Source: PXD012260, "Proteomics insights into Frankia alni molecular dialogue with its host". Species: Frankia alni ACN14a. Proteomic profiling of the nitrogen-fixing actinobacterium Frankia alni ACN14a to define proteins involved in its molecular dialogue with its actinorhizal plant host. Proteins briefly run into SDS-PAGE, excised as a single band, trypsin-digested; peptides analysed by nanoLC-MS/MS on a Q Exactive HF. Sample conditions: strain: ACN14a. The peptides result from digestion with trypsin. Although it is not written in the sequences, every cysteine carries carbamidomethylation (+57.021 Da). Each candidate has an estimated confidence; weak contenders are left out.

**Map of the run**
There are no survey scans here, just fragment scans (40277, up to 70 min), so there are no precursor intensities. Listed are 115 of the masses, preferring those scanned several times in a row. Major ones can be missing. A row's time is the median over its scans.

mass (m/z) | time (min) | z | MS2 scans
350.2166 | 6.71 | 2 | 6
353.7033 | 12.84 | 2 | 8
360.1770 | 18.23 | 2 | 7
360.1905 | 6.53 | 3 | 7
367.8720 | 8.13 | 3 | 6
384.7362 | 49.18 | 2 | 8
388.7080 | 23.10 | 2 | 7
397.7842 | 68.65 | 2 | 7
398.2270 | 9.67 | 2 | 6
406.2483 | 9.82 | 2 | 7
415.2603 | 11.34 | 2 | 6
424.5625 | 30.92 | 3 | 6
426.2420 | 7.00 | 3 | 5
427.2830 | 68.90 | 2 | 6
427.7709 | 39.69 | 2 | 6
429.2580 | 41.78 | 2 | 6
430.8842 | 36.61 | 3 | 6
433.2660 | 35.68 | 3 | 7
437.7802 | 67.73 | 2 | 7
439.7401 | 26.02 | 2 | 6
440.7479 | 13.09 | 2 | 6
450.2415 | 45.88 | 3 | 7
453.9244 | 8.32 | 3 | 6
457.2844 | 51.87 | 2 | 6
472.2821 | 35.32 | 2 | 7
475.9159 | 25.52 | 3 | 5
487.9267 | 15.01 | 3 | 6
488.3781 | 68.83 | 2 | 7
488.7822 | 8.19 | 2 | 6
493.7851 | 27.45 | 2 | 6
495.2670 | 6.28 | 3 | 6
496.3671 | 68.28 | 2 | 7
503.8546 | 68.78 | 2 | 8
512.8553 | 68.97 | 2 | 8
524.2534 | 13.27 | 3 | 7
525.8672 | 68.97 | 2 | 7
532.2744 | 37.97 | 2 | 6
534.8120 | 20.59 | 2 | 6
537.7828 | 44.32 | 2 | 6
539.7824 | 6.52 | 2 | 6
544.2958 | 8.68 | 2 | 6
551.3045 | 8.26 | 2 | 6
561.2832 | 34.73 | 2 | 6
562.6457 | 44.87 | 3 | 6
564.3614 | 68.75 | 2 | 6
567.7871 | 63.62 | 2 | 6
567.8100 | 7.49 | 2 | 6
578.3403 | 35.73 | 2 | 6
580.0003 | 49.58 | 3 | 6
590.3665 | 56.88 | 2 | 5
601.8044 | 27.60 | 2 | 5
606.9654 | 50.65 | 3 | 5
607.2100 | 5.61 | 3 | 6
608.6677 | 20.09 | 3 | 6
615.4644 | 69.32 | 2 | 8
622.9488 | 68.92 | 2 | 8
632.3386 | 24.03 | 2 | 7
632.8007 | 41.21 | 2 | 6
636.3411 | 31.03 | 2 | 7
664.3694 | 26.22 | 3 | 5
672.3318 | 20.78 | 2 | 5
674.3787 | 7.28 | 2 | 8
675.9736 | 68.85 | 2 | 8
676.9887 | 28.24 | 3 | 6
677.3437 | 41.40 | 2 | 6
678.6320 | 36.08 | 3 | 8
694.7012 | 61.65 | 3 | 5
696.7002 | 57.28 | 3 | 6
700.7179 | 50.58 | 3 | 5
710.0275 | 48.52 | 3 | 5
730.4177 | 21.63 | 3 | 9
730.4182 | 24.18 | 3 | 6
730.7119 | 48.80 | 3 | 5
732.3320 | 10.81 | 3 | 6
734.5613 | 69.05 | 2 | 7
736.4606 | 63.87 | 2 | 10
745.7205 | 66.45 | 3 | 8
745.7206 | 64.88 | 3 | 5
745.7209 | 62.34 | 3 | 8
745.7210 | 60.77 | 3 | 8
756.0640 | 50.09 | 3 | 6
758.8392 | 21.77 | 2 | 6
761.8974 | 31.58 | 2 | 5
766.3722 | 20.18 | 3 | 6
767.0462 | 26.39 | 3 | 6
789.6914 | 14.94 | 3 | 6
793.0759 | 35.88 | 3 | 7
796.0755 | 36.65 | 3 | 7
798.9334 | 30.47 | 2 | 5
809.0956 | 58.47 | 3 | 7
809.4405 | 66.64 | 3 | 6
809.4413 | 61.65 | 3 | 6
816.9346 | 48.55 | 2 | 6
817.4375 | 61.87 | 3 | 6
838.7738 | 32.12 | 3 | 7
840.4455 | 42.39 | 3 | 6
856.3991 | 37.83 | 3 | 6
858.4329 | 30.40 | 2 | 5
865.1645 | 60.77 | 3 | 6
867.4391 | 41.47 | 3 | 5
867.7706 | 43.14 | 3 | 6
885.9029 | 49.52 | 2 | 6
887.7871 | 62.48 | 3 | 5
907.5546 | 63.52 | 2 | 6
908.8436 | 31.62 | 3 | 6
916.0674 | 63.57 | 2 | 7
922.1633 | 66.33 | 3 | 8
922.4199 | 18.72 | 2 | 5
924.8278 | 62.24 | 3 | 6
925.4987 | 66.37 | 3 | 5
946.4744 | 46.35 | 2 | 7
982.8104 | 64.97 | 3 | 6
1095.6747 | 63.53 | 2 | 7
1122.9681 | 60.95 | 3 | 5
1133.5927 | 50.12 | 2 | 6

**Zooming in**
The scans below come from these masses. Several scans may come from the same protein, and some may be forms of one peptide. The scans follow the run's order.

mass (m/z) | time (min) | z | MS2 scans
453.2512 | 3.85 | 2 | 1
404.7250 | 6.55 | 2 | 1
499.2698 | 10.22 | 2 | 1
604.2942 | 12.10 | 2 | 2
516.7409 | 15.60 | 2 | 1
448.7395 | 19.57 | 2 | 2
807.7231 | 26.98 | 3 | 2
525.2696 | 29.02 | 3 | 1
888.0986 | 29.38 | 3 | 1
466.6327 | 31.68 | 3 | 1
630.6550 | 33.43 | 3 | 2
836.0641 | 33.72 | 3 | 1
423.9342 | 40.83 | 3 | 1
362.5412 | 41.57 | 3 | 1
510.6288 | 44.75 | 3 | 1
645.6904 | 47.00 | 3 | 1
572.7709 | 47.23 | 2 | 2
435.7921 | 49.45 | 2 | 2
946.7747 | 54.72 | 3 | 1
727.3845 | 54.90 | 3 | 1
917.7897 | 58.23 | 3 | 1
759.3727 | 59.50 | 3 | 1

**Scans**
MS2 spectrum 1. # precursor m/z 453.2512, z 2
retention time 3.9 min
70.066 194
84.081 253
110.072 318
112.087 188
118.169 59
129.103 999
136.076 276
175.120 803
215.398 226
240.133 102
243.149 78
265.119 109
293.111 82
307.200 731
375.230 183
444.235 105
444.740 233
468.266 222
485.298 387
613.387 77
Identified fragments: {"immonium P": 70.07, "immonium K-NH3": 84.08, "immonium R-NH3": 112.09, "immonium Y": 136.08, "y1": 175.12, "y4++": 243.15, "a2": 265.12, "b2": 293.11, "y5++": 307.20, "precursor-NH3++": 444.74, "y4-NH3": 468.27, "y4": 485.30, "y5": 613.39}
Candidate peptides: {"YEKPGRR": 0.50}
Protein: FAS1-like dehydratase domain-containing protein (FRAAL3372, Q0RKE2), if the peptide is right

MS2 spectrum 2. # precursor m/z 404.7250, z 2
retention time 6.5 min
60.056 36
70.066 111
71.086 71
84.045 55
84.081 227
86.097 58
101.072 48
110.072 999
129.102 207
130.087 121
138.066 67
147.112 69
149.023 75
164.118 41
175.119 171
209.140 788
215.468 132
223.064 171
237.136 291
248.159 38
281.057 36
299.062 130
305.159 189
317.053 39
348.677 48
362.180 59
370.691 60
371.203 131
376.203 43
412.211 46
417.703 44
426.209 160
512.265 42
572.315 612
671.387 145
Identified fragments: {"immonium P": 70.07, "immonium H": 110.07, "y1": 175.12, "a2": 209.14, "b2": 237.14, "y6": 572.32, "y7": 671.39}
Candidate peptides: {"HVGPTAAR": 0.90}
Protein: DNA ligase (ligA, Q0RDH8)

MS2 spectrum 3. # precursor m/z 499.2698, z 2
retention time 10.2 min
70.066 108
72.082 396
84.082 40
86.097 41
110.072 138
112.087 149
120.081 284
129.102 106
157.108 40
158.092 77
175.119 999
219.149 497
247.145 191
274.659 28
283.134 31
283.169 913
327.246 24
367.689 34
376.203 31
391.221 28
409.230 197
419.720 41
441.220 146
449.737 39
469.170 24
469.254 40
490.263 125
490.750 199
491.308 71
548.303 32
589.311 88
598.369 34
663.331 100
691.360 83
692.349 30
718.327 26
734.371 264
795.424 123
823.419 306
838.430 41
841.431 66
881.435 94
Identified fragments: {"immonium P": 70.07, "immonium V": 72.08, "immonium H": 110.07, "immonium R-NH3": 112.09, "immonium F": 120.08, "y1-H2O": 157.11, "y1-NH3": 158.09, "y1": 175.12, "a2": 219.15, "b2": 247.15, "y4-NH3++": 274.66, "y4++": 283.17, "y6-NH3++": 367.69, "y6++": 376.20, "y3-H2O": 391.22, "y3": 409.23, "y7-NH3++": 441.22, "y7++": 449.74, "precursor-H2O++": 490.26, "y4-NH3": 548.30, "b5": 589.31, "y5-NH3": 663.33, "y6-NH3": 734.37, "a7": 795.42, "b7": 823.42, "y7-NH3": 881.44}
Candidate peptides: {"VFADRPHR": 0.95}
Protein: asparagine synthase (glutamine-hydrolyzing) (FRAAL4488, Q0RHA1)

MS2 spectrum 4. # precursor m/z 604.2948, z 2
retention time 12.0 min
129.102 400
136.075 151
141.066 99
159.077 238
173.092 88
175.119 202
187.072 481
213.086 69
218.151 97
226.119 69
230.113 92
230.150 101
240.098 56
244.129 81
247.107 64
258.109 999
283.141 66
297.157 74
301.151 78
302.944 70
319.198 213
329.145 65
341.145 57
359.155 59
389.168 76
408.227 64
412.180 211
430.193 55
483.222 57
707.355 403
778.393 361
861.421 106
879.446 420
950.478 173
Identified fragments: {"a2": 159.08, "int. AT": 173.09, "b2": 187.07, "y2": 218.15, "int. AAT-H2O": 226.12, "a3": 230.11, "int. TK": 230.15, "b3-H2O": 240.10, "int. AAT": 244.13, "b3": 258.11, "a4": 301.15, "y3": 319.20, "b4": 329.15, "int. DAAT": 359.16, "int. TGTE": 389.17, "b5-H2O": 412.18, "b5": 430.19, "b6-H2O": 483.22, "y7": 707.36, "y8": 778.39, "y9": 879.45, "y10": 950.48}
Candidate peptides: {"ADAATATGTETKA": 0.99}
Protein: FAS1-like dehydratase domain-containing protein (FRAAL3372, Q0RKE2)

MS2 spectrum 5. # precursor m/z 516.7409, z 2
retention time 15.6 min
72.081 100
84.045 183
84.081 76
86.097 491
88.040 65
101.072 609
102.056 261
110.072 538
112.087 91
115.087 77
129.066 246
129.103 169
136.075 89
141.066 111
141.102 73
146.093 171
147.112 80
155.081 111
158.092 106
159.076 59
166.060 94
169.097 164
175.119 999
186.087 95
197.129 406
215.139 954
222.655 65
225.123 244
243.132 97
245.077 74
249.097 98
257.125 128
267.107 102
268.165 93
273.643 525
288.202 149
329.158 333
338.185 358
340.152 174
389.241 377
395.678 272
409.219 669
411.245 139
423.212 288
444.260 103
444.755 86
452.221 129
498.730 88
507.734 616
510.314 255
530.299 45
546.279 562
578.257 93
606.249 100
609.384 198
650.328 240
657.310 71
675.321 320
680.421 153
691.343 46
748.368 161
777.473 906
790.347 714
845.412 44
Identified fragments: {"immonium E-H2O": 84.05, "immonium L/I": 86.10, "immonium D": 88.04, "a1": 102.06, "immonium H": 110.07, "immonium R-NH3": 112.09, "immonium Y": 136.08, "y1-NH3": 158.09, "y1": 175.12, "a2": 215.14, "b2-H2O": 225.12, "b2": 243.13, "int. DE": 245.08, "int. EH-H2O": 249.10, "int. EH": 267.11, "y4++": 273.64, "y5-H2O++": 329.16, "y2": 338.19, "b3-H2O": 340.15, "y6++": 395.68, "y3": 409.22, "y7++": 452.22, "precursor-H2O++": 507.73, "y4": 546.28, "b5-H2O": 606.25, "y5-H2O": 657.31, "y5": 675.32, "y6": 790.35}
Candidate peptides: {"ELDEHAYR": 0.99}
Protein: DNA ligase (ligA, Q0RDH8)

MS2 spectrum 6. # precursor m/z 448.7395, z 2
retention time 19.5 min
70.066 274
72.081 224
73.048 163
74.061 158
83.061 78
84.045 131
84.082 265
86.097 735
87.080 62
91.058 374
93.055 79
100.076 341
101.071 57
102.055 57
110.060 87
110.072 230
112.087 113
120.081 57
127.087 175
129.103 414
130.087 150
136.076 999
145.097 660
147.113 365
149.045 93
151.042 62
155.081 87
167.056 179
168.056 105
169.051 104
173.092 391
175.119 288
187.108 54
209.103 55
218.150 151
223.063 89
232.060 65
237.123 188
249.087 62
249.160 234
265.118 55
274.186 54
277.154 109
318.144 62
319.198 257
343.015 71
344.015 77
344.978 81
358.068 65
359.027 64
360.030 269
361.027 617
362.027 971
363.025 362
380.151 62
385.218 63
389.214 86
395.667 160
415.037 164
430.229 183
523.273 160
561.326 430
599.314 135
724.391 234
Identified fragments: {"immonium T": 74.06, "immonium E-H2O": 84.05, "immonium K-NH3": 84.08, "immonium L/I": 86.10, "immonium E": 102.06, "y1-H2O": 129.10, "y1-NH3": 130.09, "immonium Y": 136.08, "a2": 145.10, "y1": 147.11, "b2-H2O": 155.08, "b2": 173.09, "y2": 218.15, "b3-H2O": 318.14, "y3": 319.20, "y4-H2O": 430.23, "y5": 561.33, "y6": 724.39}
Candidate peptides: {"ATYIETAK": 0.98}
Protein: FAS1-like dehydratase domain-containing protein (FRAAL3372, Q0RKE2)

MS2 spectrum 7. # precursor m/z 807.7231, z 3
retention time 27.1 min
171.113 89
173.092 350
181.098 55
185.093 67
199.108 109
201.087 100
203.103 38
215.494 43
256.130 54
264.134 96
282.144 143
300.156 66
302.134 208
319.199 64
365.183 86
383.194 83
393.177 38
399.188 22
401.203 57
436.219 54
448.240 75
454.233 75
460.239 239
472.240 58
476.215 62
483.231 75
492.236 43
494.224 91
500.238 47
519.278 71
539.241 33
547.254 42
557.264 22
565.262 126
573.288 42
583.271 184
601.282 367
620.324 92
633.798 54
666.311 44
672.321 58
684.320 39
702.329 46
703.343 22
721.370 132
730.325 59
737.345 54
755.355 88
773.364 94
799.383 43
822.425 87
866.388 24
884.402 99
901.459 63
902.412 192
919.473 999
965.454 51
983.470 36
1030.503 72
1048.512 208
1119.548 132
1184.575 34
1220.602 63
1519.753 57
Identified fragments: {"int. PT-CO": 171.11, "b2": 173.09, "int. PT-H2O": 181.10, "int. TT-H2O": 185.09, "int. PT": 199.11, "int. AE": 201.09, "int. TT": 203.10, "int. PTT-H2O": 282.14, "int. PTT": 300.16, "b3": 302.13, "y3": 319.20, "b4": 399.19, "int. PTTT": 401.20, "y4": 448.24, "y9++": 460.24, "a5": 472.24, "b5": 500.24, "y5": 519.28, "a6": 573.29, "b6-H2O": 583.27, "b6": 601.28, "y6": 620.32, "b7-H2O": 684.32, "b7": 702.33, "y14-NH3++": 703.34, "y7": 721.37, "b8-H2O": 755.36, "b8": 773.36, "y8": 822.43, "b9-H2O": 884.40, "y9-H2O": 901.46, "b9": 902.41, "y9": 919.47, "y10-H2O": 1030.50, "y10": 1048.51, "y11": 1119.55, "y12": 1220.60, "y15": 1519.75}
Candidate peptides: {"TAEPTTTAEPTTTAEPTTTAEATK": 0.99}
Protein: FAS1-like dehydratase domain-containing protein (FRAAL3372, Q0RKE2)

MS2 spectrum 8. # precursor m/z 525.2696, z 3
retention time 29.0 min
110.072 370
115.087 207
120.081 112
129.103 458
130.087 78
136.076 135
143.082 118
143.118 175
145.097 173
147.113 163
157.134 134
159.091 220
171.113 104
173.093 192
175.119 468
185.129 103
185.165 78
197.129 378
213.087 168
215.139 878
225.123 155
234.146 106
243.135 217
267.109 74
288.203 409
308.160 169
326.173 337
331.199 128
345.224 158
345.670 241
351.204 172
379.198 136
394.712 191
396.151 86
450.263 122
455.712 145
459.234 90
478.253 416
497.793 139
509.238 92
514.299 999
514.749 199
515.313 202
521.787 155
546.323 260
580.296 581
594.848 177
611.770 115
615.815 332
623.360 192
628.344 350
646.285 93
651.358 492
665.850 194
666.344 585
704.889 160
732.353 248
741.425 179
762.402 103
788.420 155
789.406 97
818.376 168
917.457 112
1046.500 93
Identified fragments: {"immonium H": 110.07, "int. TA-CO": 145.10, "int. AL-CO": 157.13, "int. TA": 173.09, "y1": 175.12, "int. AL": 185.13, "a2": 215.14, "b2-H2O": 225.12, "b2": 243.14, "int. EH": 267.11, "y2": 288.20, "b3-H2O": 326.17, "y6++": 394.71, "int. EEH": 396.15, "y7++": 459.23, "int. LEEH": 509.24, "y4": 514.30, "y8-H2O++": 514.75, "y9++": 580.30, "y10++": 615.82, "y5": 651.36, "y11++": 666.34, "y6": 788.42, "y7": 917.46, "y8": 1046.50}
Candidate peptides: {"ELTALEEHHPELR": 0.99}
Protein: DNA ligase (ligA, Q0RDH8)

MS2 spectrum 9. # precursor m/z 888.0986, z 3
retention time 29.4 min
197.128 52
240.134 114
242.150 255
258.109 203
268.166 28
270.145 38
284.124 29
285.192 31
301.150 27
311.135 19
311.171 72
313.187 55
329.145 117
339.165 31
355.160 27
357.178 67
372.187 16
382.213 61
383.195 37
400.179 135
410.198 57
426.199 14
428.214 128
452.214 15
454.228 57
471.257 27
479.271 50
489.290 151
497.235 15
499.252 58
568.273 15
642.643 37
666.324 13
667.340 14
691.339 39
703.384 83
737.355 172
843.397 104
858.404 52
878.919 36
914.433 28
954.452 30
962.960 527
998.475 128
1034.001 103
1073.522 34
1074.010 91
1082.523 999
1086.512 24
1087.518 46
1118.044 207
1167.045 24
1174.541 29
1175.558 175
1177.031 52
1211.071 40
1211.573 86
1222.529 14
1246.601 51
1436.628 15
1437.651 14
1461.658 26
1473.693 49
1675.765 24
Identified fragments: {"int. APA": 240.13, "b3": 242.15, "int. AAD": 258.11, "int. DAP": 284.12, "a4": 285.19, "int. APAA": 311.17, "b4": 313.19, "int. AADA": 329.15, "int. ADAP": 355.16, "int. VAAD": 357.18, "int. APDV": 383.20, "b5-H2O": 410.20, "b5": 428.21, "int. PAAPD": 452.21, "a6": 471.26, "y4": 489.29, "b6": 499.25, "b8": 667.34, "y6": 703.38, "y15++": 737.36, "y17++": 843.40, "y18++": 878.92, "y19++": 914.43, "y20-NH3++": 954.45, "y20++": 962.96, "y21++": 998.48, "y22++": 1034.00, "y23-H2O++": 1073.52, "y23-NH3++": 1074.01, "y23++": 1082.52, "y24++": 1118.04, "y25-NH3++": 1167.05, "y25++": 1175.56, "y26++": 1211.07, "y12-NH3": 1211.57, "y27++": 1246.60, "y15": 1473.69}
Candidate peptides: {"AVAADAPAAPAAPDTSGGQGAPDVDSARR": 0.99}
Protein: DNA ligase (ligA, Q0RDH8)

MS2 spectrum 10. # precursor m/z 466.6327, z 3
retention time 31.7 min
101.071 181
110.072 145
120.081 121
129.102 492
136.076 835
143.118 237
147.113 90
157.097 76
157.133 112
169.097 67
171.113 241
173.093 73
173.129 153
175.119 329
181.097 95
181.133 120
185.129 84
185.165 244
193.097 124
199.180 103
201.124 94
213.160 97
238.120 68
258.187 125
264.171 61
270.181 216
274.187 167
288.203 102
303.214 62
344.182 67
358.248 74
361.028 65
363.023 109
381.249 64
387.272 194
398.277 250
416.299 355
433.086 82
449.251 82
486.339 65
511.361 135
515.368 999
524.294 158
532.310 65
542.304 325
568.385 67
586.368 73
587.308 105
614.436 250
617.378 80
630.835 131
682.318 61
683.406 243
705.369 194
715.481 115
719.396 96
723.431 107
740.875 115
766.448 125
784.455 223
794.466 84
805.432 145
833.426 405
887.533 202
Identified fragments: {"y1-H2O": 129.10, "y1": 147.11, "b2-NH3": 169.10, "y4++": 258.19, "int. GVL": 270.18, "y2": 303.21, "y6++": 358.25, "b4-NH3": 381.25, "b4": 398.28, "y3": 416.30, "b5": 511.36, "y4": 515.37, "b6": 568.39, "y5": 614.44, "b7": 683.41, "y6": 715.48, "b8-H2O": 766.45, "b8": 784.46, "y8": 887.53}
Candidate peptides: {"KGVLIGDTVVLRK": 0.99}
Protein: DNA ligase (ligA, Q0RDH8)

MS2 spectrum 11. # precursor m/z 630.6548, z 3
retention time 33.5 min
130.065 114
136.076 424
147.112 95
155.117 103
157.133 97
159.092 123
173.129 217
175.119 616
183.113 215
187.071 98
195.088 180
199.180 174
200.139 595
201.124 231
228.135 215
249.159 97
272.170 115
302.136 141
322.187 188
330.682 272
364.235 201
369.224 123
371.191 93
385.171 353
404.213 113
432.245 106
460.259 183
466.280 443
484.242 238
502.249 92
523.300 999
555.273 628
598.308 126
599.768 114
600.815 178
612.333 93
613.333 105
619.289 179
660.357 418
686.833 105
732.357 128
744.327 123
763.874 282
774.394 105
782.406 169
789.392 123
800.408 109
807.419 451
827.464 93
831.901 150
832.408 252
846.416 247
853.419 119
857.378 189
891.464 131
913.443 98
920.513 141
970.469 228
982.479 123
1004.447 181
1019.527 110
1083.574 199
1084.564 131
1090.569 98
Identified fragments: {"immonium Y": 136.08, "y1": 175.12, "int. GE": 187.07, "int. HG": 195.09, "a2": 199.18, "y2": 272.17, "y6++": 330.68, "b3": 364.24, "y3": 369.22, "y7++": 404.21, "y4": 466.28, "y5": 523.30, "y14+++": 555.27, "y10-NH3++": 598.31, "y6": 660.36, "y13++": 763.87, "b7-H2O": 789.39, "y7": 807.42, "y14++": 832.41, "y8": 920.51, "b8": 970.47, "y9": 1083.57}
Candidate peptides: {"LLHGEQEYIFHGPPPR": 0.90}
Protein: FAS1-like dehydratase domain-containing protein (FRAAL3372, Q0RKE2)

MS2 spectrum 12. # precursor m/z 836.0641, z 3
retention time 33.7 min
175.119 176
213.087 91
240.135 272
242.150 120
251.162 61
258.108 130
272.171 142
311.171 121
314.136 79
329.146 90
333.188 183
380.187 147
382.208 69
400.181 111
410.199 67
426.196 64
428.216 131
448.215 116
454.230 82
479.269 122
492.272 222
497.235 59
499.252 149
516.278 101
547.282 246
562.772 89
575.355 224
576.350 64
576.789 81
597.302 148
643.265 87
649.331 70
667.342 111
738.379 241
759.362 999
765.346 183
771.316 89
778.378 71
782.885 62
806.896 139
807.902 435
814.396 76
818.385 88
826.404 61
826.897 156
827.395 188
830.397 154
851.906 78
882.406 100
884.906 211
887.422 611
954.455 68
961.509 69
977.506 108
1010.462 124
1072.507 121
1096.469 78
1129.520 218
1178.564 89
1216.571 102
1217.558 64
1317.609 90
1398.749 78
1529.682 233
Compared with scan 9, the neutral mass is about 156.10 Da lighter. Shared peaks include that scan's b3, b5, b6 and b8. Shifted by that mass, divided by the ion's charge: scan 9's y4 to 333.19 (y3 here), y6 to 547.28 (y5 here), y15 to 1317.61 (y14 here), y17++ to 765.35 (y16++ here), y20++ to 884.91 (y19++ here).
Identified fragments: {"y1": 175.12, "int. PD": 213.09, "int. APA": 240.14, "b3": 242.15, "int. AAD": 258.11, "int. APAA": 311.17, "int. PDT": 314.14, "int. AADA": 329.15, "y3": 333.19, "y7++": 380.19, "b5-H2O": 410.20, "b5": 428.22, "y4": 448.22, "b6": 499.25, "y5": 547.28, "b8-H2O": 649.33, "b8": 667.34, "b9": 738.38, "y7": 759.36, "y16++": 765.35, "y8": 830.40, "y19++": 884.91, "y9": 887.42, "b12": 977.51, "y11": 1072.51, "y12": 1129.52, "y13": 1216.57, "y14": 1317.61, "y16": 1529.68}
Candidate peptides: {"AVAADAPAAPAAPDTSGGQGAPDVDSAR": 0.99}
Protein: DNA ligase (ligA, Q0RDH8)

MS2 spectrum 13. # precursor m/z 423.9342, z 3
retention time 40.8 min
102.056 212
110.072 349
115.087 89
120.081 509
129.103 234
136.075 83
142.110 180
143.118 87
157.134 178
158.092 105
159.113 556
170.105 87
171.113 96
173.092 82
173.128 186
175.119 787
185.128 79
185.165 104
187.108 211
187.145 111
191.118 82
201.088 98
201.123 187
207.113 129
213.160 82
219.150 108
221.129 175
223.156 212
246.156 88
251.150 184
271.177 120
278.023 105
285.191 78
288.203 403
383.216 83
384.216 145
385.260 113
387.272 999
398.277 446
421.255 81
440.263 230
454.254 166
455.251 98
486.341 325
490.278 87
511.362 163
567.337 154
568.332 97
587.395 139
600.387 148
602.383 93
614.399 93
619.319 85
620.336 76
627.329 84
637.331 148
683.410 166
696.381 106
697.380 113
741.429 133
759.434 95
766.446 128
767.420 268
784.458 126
Compared with scan 10, the neutral mass is about 128.10 Da lighter. Shared peaks include scan 10's b4, b5, b7 and b8. Moved by the same mass: that scan's y2 to 175.12 (y1 here), y3 to 288.20 (y2 here), y4 to 387.27 (y3 here), y5 to 486.34 (y4 here), y6 to 587.40 (y5 here).
Identified fragments: {"int. IG-CO": 143.12, "y1-NH3": 158.09, "int. IG": 171.11, "int. TV-CO": 173.13, "y1": 175.12, "int. VL-CO": 185.17, "int. TV": 201.12, "int. VL": 213.16, "y2-NH3": 271.18, "b3": 285.19, "y2": 288.20, "b8-NH3++": 384.22, "y3": 387.27, "b4": 398.28, "y4": 486.34, "b5": 511.36, "y5": 587.40, "b7": 683.41, "y7-H2O": 741.43, "y7": 759.43, "b8-H2O": 766.45, "b8": 784.46}
Candidate peptides: {"KGVLIGDTVVLR": 0.99}
Protein: DNA ligase (ligA, Q0RDH8)

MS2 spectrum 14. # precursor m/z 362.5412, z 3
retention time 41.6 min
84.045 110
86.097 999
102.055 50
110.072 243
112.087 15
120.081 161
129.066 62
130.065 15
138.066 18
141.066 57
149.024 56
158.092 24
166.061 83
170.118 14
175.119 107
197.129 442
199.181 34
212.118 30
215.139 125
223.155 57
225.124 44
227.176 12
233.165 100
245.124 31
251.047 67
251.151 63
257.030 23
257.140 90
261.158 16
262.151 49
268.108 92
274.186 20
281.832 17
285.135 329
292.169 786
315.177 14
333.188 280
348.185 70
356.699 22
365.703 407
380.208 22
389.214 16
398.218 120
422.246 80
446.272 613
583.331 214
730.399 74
Identified fragments: {"immonium E-H2O": 84.05, "immonium L/I": 86.10, "a1": 102.06, "immonium H": 110.07, "immonium R-NH3": 112.09, "immonium F": 120.08, "y1-NH3": 158.09, "y1": 175.12, "int. LI-CO": 199.18, "a2": 215.14, "int. HL-CO": 223.16, "b2-H2O": 225.12, "int. LI": 227.18, "int. IF-CO": 233.17, "y2-NH3": 245.12, "int. HL": 251.15, "int. FH-CO": 257.14, "int. IF": 261.16, "y2": 262.15, "y7+++": 281.83, "int. FH": 285.14, "y5++": 292.17, "y3-H2O": 315.18, "y3": 333.19, "y6-H2O++": 356.70, "y6++": 365.70, "int. IFH": 398.22, "y7++": 422.25, "y4": 446.27, "y5": 583.33, "y6": 730.40}
Candidate peptides: {"ELIFHLASR": 0.99}
Protein: DNA ligase (ligA, Q0RDH8)

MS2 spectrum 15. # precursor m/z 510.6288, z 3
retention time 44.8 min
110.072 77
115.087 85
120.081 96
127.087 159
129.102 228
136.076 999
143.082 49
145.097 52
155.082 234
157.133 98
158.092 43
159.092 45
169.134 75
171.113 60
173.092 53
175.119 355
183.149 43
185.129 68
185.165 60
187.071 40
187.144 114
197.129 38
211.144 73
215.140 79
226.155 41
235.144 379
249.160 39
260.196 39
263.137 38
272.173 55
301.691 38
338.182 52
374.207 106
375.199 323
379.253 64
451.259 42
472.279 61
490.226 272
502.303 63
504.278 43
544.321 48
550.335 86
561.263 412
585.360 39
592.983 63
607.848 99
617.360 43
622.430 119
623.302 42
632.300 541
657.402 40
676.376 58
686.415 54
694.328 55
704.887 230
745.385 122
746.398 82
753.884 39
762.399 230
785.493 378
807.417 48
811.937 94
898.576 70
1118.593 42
Identified fragments: {"int. AA-CO": 115.09, "immonium Y": 136.08, "int. AA": 143.08, "int. LA-CO": 157.13, "y1-NH3": 158.09, "b2": 171.11, "y1": 175.12, "int. PL-CO": 183.15, "int. LA": 185.13, "int. AD": 187.07, "int. PL": 211.14, "int. KP": 226.16, "int. PLY": 374.21, "y3": 375.20, "y4": 490.23, "int. KPLY": 502.30, "y5": 561.26, "b6": 622.43, "y6": 632.30, "y7": 745.39, "b7": 785.49, "b8": 898.58, "y10": 1118.59}
Candidate peptides: {"LGIKPLYLAADAER": 0.99}
Protein: asparagine synthase (glutamine-hydrolyzing) (FRAAL4488, Q0RHA1)

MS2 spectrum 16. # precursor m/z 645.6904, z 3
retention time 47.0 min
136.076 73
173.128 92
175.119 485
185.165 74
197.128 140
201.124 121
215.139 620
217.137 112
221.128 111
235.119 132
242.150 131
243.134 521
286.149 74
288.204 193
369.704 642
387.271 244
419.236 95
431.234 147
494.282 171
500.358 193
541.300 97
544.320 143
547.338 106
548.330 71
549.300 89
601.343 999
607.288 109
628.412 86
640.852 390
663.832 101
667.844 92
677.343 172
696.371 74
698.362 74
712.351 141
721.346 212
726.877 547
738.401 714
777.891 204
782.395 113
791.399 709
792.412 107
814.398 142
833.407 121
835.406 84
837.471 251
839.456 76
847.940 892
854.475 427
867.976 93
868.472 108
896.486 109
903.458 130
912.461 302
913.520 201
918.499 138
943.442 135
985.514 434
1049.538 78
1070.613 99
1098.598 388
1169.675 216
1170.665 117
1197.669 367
Identified fragments: {"a2": 173.13, "y1": 175.12, "b2": 201.12, "int. LGA": 242.15, "y2-NH3": 286.15, "y7++": 369.70, "y8++": 419.24, "y4": 431.23, "y10++": 541.30, "y5": 544.32, "y6": 601.34, "b13++": 696.37, "y7": 738.40, "y8": 837.47, "b8": 854.48, "y16++": 867.98, "y16++ M+1": 868.47, "y17++": 918.50, "b9": 985.51, "b10": 1098.60, "a11": 1169.68, "b11": 1197.67}
Candidate peptides: {"VTATRPLDMIVHGLGAQR": 0.99}
Protein: DNA ligase (ligA, Q0RDH8)

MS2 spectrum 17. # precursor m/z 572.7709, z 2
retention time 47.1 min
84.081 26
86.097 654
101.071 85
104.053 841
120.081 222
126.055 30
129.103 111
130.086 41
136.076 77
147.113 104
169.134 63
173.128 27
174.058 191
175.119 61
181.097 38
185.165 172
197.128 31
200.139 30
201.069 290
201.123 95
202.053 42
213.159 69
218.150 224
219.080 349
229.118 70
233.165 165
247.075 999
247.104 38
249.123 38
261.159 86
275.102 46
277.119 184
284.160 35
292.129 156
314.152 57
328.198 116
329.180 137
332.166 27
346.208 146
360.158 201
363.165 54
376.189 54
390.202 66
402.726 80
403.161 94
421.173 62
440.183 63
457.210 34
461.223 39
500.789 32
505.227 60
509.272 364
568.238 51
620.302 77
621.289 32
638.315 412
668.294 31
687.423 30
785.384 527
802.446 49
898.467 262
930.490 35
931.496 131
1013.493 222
Identified fragments: {"immonium L/I": 86.10, "immonium M": 104.05, "y1": 175.12, "a2": 219.08, "b2": 247.08, "a3": 332.17, "b3": 360.16, "y7": 785.38, "y8": 898.47}
Candidate peptides: {"[Acetyl]-M[Oxidation]GLTPAEDPR": 0.70}
Protein: ATP /GTP-binding protein putative TIR and TPR domains (FRAAL1180, Q0RRH7), if the peptide is right

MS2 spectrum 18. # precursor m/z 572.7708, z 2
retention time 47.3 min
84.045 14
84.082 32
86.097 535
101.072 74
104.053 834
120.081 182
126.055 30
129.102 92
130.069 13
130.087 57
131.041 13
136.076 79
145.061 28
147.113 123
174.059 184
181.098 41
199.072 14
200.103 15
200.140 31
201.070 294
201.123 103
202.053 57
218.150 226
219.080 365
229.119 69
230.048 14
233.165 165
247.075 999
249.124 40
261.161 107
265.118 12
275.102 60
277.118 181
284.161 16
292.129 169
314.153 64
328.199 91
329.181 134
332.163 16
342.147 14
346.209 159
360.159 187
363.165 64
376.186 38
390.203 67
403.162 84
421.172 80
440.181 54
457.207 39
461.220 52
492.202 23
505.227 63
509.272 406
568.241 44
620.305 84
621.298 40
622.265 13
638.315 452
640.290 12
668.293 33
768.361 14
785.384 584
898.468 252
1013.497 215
Identified fragments: {"immonium E-H2O": 84.05, "immonium L/I": 86.10, "immonium M": 104.05, "a2": 219.08, "b2": 247.08, "a3": 332.16, "b3-H2O": 342.15, "b3": 360.16, "y7-NH3": 768.36, "y7": 785.38, "y8": 898.47}
Candidate peptides: {"[Acetyl]-M[Oxidation]GLTPAEDPR": 0.60}
Protein: ATP /GTP-binding protein putative TIR and TPR domains (FRAAL1180, Q0RRH7), if the peptide is right

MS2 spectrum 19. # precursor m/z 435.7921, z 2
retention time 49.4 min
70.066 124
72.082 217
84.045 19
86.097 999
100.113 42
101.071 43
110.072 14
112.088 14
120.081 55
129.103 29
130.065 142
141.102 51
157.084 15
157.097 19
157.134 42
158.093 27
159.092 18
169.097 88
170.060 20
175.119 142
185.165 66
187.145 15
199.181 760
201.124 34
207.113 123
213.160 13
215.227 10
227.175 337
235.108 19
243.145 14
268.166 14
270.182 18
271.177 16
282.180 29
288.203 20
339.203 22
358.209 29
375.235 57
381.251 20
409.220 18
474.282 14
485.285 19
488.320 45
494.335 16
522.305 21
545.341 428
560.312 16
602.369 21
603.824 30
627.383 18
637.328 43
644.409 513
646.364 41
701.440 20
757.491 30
Identified fragments: {"immonium V": 72.08, "immonium L/I": 86.10, "immonium R-NH3": 112.09, "int. VG-CO": 129.10, "int. VG": 157.10, "y1-NH3": 158.09, "y1": 175.12, "int. LV-CO": 185.17, "a2": 199.18, "int. LS": 201.12, "int. LV": 213.16, "b2": 227.18, "int. LVG": 270.18, "y2-NH3": 271.18, "y2": 288.20, "y3-NH3": 358.21, "y3": 375.24, "y4": 488.32, "y5": 545.34, "y6-NH3": 627.38, "y6": 644.41, "y7": 757.49}
Candidate peptides: {"LLVGLSIR": 0.99}
Protein: DNA ligase (ligA, Q0RDH8)

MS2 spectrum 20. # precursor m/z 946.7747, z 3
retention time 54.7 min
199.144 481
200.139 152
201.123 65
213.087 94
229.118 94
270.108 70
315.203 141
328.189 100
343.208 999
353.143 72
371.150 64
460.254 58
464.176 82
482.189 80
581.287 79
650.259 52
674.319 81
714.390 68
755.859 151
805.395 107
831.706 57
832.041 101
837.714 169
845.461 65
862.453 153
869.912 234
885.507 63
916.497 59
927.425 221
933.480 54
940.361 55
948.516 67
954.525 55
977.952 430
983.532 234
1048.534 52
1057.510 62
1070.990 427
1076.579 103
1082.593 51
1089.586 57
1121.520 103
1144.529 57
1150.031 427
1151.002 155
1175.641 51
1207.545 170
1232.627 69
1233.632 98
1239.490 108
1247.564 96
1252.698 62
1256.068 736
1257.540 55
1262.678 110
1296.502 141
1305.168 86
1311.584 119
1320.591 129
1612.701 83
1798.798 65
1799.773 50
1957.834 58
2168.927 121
Identified fragments: {"b2": 199.14, "int. VE-CO": 201.12, "int. PD": 213.09, "int. VE": 229.12, "int. PDG": 270.11, "b3": 328.19, "y3": 343.21, "y10++": 581.29, "y11++": 674.32, "y12++": 755.86, "y13++": 805.40, "y21+++": 837.71, "y7": 862.45, "y14++": 869.91, "y15++": 927.43, "y16++": 977.95, "y9-NH3": 1057.51, "y17++": 1070.99, "y18++": 1121.52, "y10-NH3": 1144.53, "y19++": 1150.03, "y20++": 1207.55, "y21-NH3++": 1247.56, "y21++": 1256.07, "y22-H2O++": 1311.58, "y22++": 1320.59}
Candidate peptides: {"VVEPDGTWTDEVYWSPDFTRDPAR": 0.99}
Protein: asparagine synthase (glutamine-hydrolyzing) (FRAAL4488, Q0RHA1)

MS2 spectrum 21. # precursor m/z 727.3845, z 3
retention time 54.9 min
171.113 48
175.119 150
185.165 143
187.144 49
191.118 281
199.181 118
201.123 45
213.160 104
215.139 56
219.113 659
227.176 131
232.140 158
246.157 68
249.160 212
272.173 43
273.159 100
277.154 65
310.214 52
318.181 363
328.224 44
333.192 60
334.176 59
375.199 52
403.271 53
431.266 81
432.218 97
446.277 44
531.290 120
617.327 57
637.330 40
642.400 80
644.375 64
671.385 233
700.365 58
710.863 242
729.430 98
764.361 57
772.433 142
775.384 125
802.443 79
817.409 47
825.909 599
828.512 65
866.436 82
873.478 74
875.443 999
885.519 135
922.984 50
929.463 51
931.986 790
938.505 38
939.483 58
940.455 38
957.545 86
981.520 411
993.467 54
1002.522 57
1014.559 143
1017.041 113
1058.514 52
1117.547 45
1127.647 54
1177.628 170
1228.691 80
Identified fragments: {"int. AV": 171.11, "y1": 175.12, "int. VI-CO": 185.17, "int. TL-CO": 187.14, "a2": 191.12, "int. VT": 201.12, "int. VI": 213.16, "int. TL": 215.14, "b2": 219.11, "y2": 232.14, "b3": 318.18, "a4": 403.27, "b4": 431.27, "y4": 432.22, "y5": 531.29, "y12++": 637.33, "y6": 644.38, "y13++": 710.86, "y14++": 775.38, "y8": 802.44, "y15++": 825.91, "y9": 873.48, "y16++": 875.44, "y17-H2O++": 922.98, "y17++": 931.99, "y18++": 981.52, "y10": 1002.52, "y19++": 1017.04, "y11": 1117.55}
Candidate peptides: {"FAVIVTEFRDEAGTLVAEGR": 0.99}
Protein: FAS1-like dehydratase domain-containing protein (FRAAL3372, Q0RKE2)

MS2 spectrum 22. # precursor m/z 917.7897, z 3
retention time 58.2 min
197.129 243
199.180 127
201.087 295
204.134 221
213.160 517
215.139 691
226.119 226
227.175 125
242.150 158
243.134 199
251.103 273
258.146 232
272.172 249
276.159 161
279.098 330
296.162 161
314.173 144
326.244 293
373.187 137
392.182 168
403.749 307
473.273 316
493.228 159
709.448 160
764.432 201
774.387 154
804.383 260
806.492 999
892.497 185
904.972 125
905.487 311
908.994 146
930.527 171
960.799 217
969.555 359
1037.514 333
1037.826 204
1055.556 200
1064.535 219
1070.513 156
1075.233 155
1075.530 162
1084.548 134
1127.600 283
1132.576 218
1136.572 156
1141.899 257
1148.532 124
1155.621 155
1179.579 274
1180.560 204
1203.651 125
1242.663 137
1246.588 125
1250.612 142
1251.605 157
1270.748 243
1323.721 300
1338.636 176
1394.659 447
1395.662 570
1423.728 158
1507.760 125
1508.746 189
Identified fragments: {"y2": 272.17, "y8++": 403.75, "y7": 709.45, "y8": 806.49, "y9": 969.56, "b11": 1070.51, "y10": 1155.62, "y11": 1242.66}
Candidate peptides: {"VVQSGQGADEVFAGYSWYPPLAGVPR at M+1": 0.90}
Protein: asparagine synthase (glutamine-hydrolyzing) (FRAAL4488, Q0RHA1)

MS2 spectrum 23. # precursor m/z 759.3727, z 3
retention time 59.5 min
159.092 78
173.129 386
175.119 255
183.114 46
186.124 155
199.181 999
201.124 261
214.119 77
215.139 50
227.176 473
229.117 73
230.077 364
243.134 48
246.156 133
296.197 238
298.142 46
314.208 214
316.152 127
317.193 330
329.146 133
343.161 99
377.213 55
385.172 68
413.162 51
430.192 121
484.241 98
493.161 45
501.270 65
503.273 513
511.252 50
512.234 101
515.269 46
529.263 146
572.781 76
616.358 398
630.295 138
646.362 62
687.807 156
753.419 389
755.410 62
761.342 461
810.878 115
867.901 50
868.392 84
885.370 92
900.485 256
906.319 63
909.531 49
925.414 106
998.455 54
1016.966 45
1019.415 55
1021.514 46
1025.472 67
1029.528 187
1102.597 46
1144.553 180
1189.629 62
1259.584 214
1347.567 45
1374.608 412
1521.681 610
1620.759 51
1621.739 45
Identified fragments: {"immonium W": 159.09, "int. LS-CO": 173.13, "y1": 175.12, "int. LS-H2O": 183.11, "int. NV-CO": 186.12, "a2": 199.18, "int. LS": 201.12, "int. NV": 214.12, "b2": 227.18, "int. LD": 229.12, "int. DN": 230.08, "y2": 246.16, "b3-H2O": 296.20, "int. SLD-H2O": 298.14, "b3": 314.21, "int. SLD": 316.15, "y3": 317.19, "int. DNV": 329.15, "int. LDN": 343.16, "y6++": 377.21, "int. SLDN": 430.19, "int. FDDD": 493.16, "y4": 503.27, "y8++": 515.27, "y9++": 572.78, "y5": 616.36, "y10++": 630.30, "y11++": 687.81, "y6": 753.42, "y12++": 761.34, "y13++": 810.88, "y14++": 867.90, "y7": 900.49, "y15++": 925.41, "y17-NH3++": 1016.97, "y17++": 1025.47, "y8": 1029.53, "y9": 1144.55, "y10": 1259.58, "y11": 1374.61, "y12": 1521.68, "y13": 1620.76}
Candidate peptides: {"LLSLDNVFDDDEFHLWAAR": 0.99}
Protein: DNA ligase (ligA, Q0RDH8)

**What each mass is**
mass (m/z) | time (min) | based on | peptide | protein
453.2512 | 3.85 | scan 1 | YEKPGRR (only a guess) | FAS1-like dehydratase domain-containing protein (Q0RKE2), if the peptide is right
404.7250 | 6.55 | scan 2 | HVGPTAAR | ligA
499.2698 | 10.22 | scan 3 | VFADRPHR | asparagine synthase (glutamine-hydrolyzing) (Q0RHA1)
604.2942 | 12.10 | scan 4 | ADAATATGTETKA | FAS1-like dehydratase domain-containing protein (Q0RKE2)
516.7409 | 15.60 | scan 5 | ELDEHAYR | ligA
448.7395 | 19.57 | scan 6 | ATYIETAK | FAS1-like dehydratase domain-containing protein (Q0RKE2)
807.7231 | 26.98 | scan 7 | TAEPTTTAEPTTTAEPTTTAEATK | FAS1-like dehydratase domain-containing protein (Q0RKE2)
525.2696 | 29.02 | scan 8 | ELTALEEHHPELR | ligA
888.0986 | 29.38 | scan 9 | AVAADAPAAPAAPDTSGGQGAPDVDSARR | ligA
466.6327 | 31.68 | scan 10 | KGVLIGDTVVLRK | ligA
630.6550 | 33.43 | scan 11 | LLHGEQEYIFHGPPPR | FAS1-like dehydratase domain-containing protein (Q0RKE2)
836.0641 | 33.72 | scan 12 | AVAADAPAAPAAPDTSGGQGAPDVDSAR | ligA
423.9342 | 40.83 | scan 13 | KGVLIGDTVVLR | ligA
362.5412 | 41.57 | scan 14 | ELIFHLASR | ligA
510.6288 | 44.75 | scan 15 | LGIKPLYLAADAER | asparagine synthase (glutamine-hydrolyzing) (Q0RHA1)
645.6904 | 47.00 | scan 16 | VTATRPLDMIVHGLGAQR | ligA
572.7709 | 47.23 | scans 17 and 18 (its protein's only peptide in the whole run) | [Acetyl]-M[Oxidation]GLTPAEDPR (uncertain) | ATP /GTP-binding protein putative TIR and TPR domains (Q0RRH7), if the peptide is right (rests on one peptide)
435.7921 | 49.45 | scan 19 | LLVGLSIR | ligA
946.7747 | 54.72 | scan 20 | VVEPDGTWTDEVYWSPDFTRDPAR | asparagine synthase (glutamine-hydrolyzing) (Q0RHA1)
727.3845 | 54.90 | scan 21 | FAVIVTEFRDEAGTLVAEGR | FAS1-like dehydratase domain-containing protein (Q0RKE2)
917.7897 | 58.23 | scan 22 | VVQSGQGADEVFAGYSWYPPLAGVPR at M+1 | asparagine synthase (glutamine-hydrolyzing) (Q0RHA1)
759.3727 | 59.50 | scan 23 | LLSLDNVFDDDEFHLWAAR | ligA

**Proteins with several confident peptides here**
- Scans 2, 5, 8, 9, 10, 12, 13, 14, 16, 19 and 23: 11 peptides of DNA ligase (ligA, Q0RDH8). These scans cover residues 69-76, 96-108, 134-152, 266-283, 418-430, 489-497, 562-577 and 729-757 of its 771 residues.
- Scans 3, 15, 20 and 22: 4 peptides of asparagine synthase (glutamine-hydrolyzing) (FRAAL4488, Q0RHA1). These scans cover residues 115-128, 183-206, 339-364 and 374-381 of its 567 residues.
- Scans 4, 6, 7, 11 and 21: 5 peptides of FAS1-like dehydratase domain-containing protein (FRAAL3372, Q0RKE2). These scans cover residues 69-84, 111-138, 142-165 and 171-183 of its 183 residues. Scan 1 may belong here too.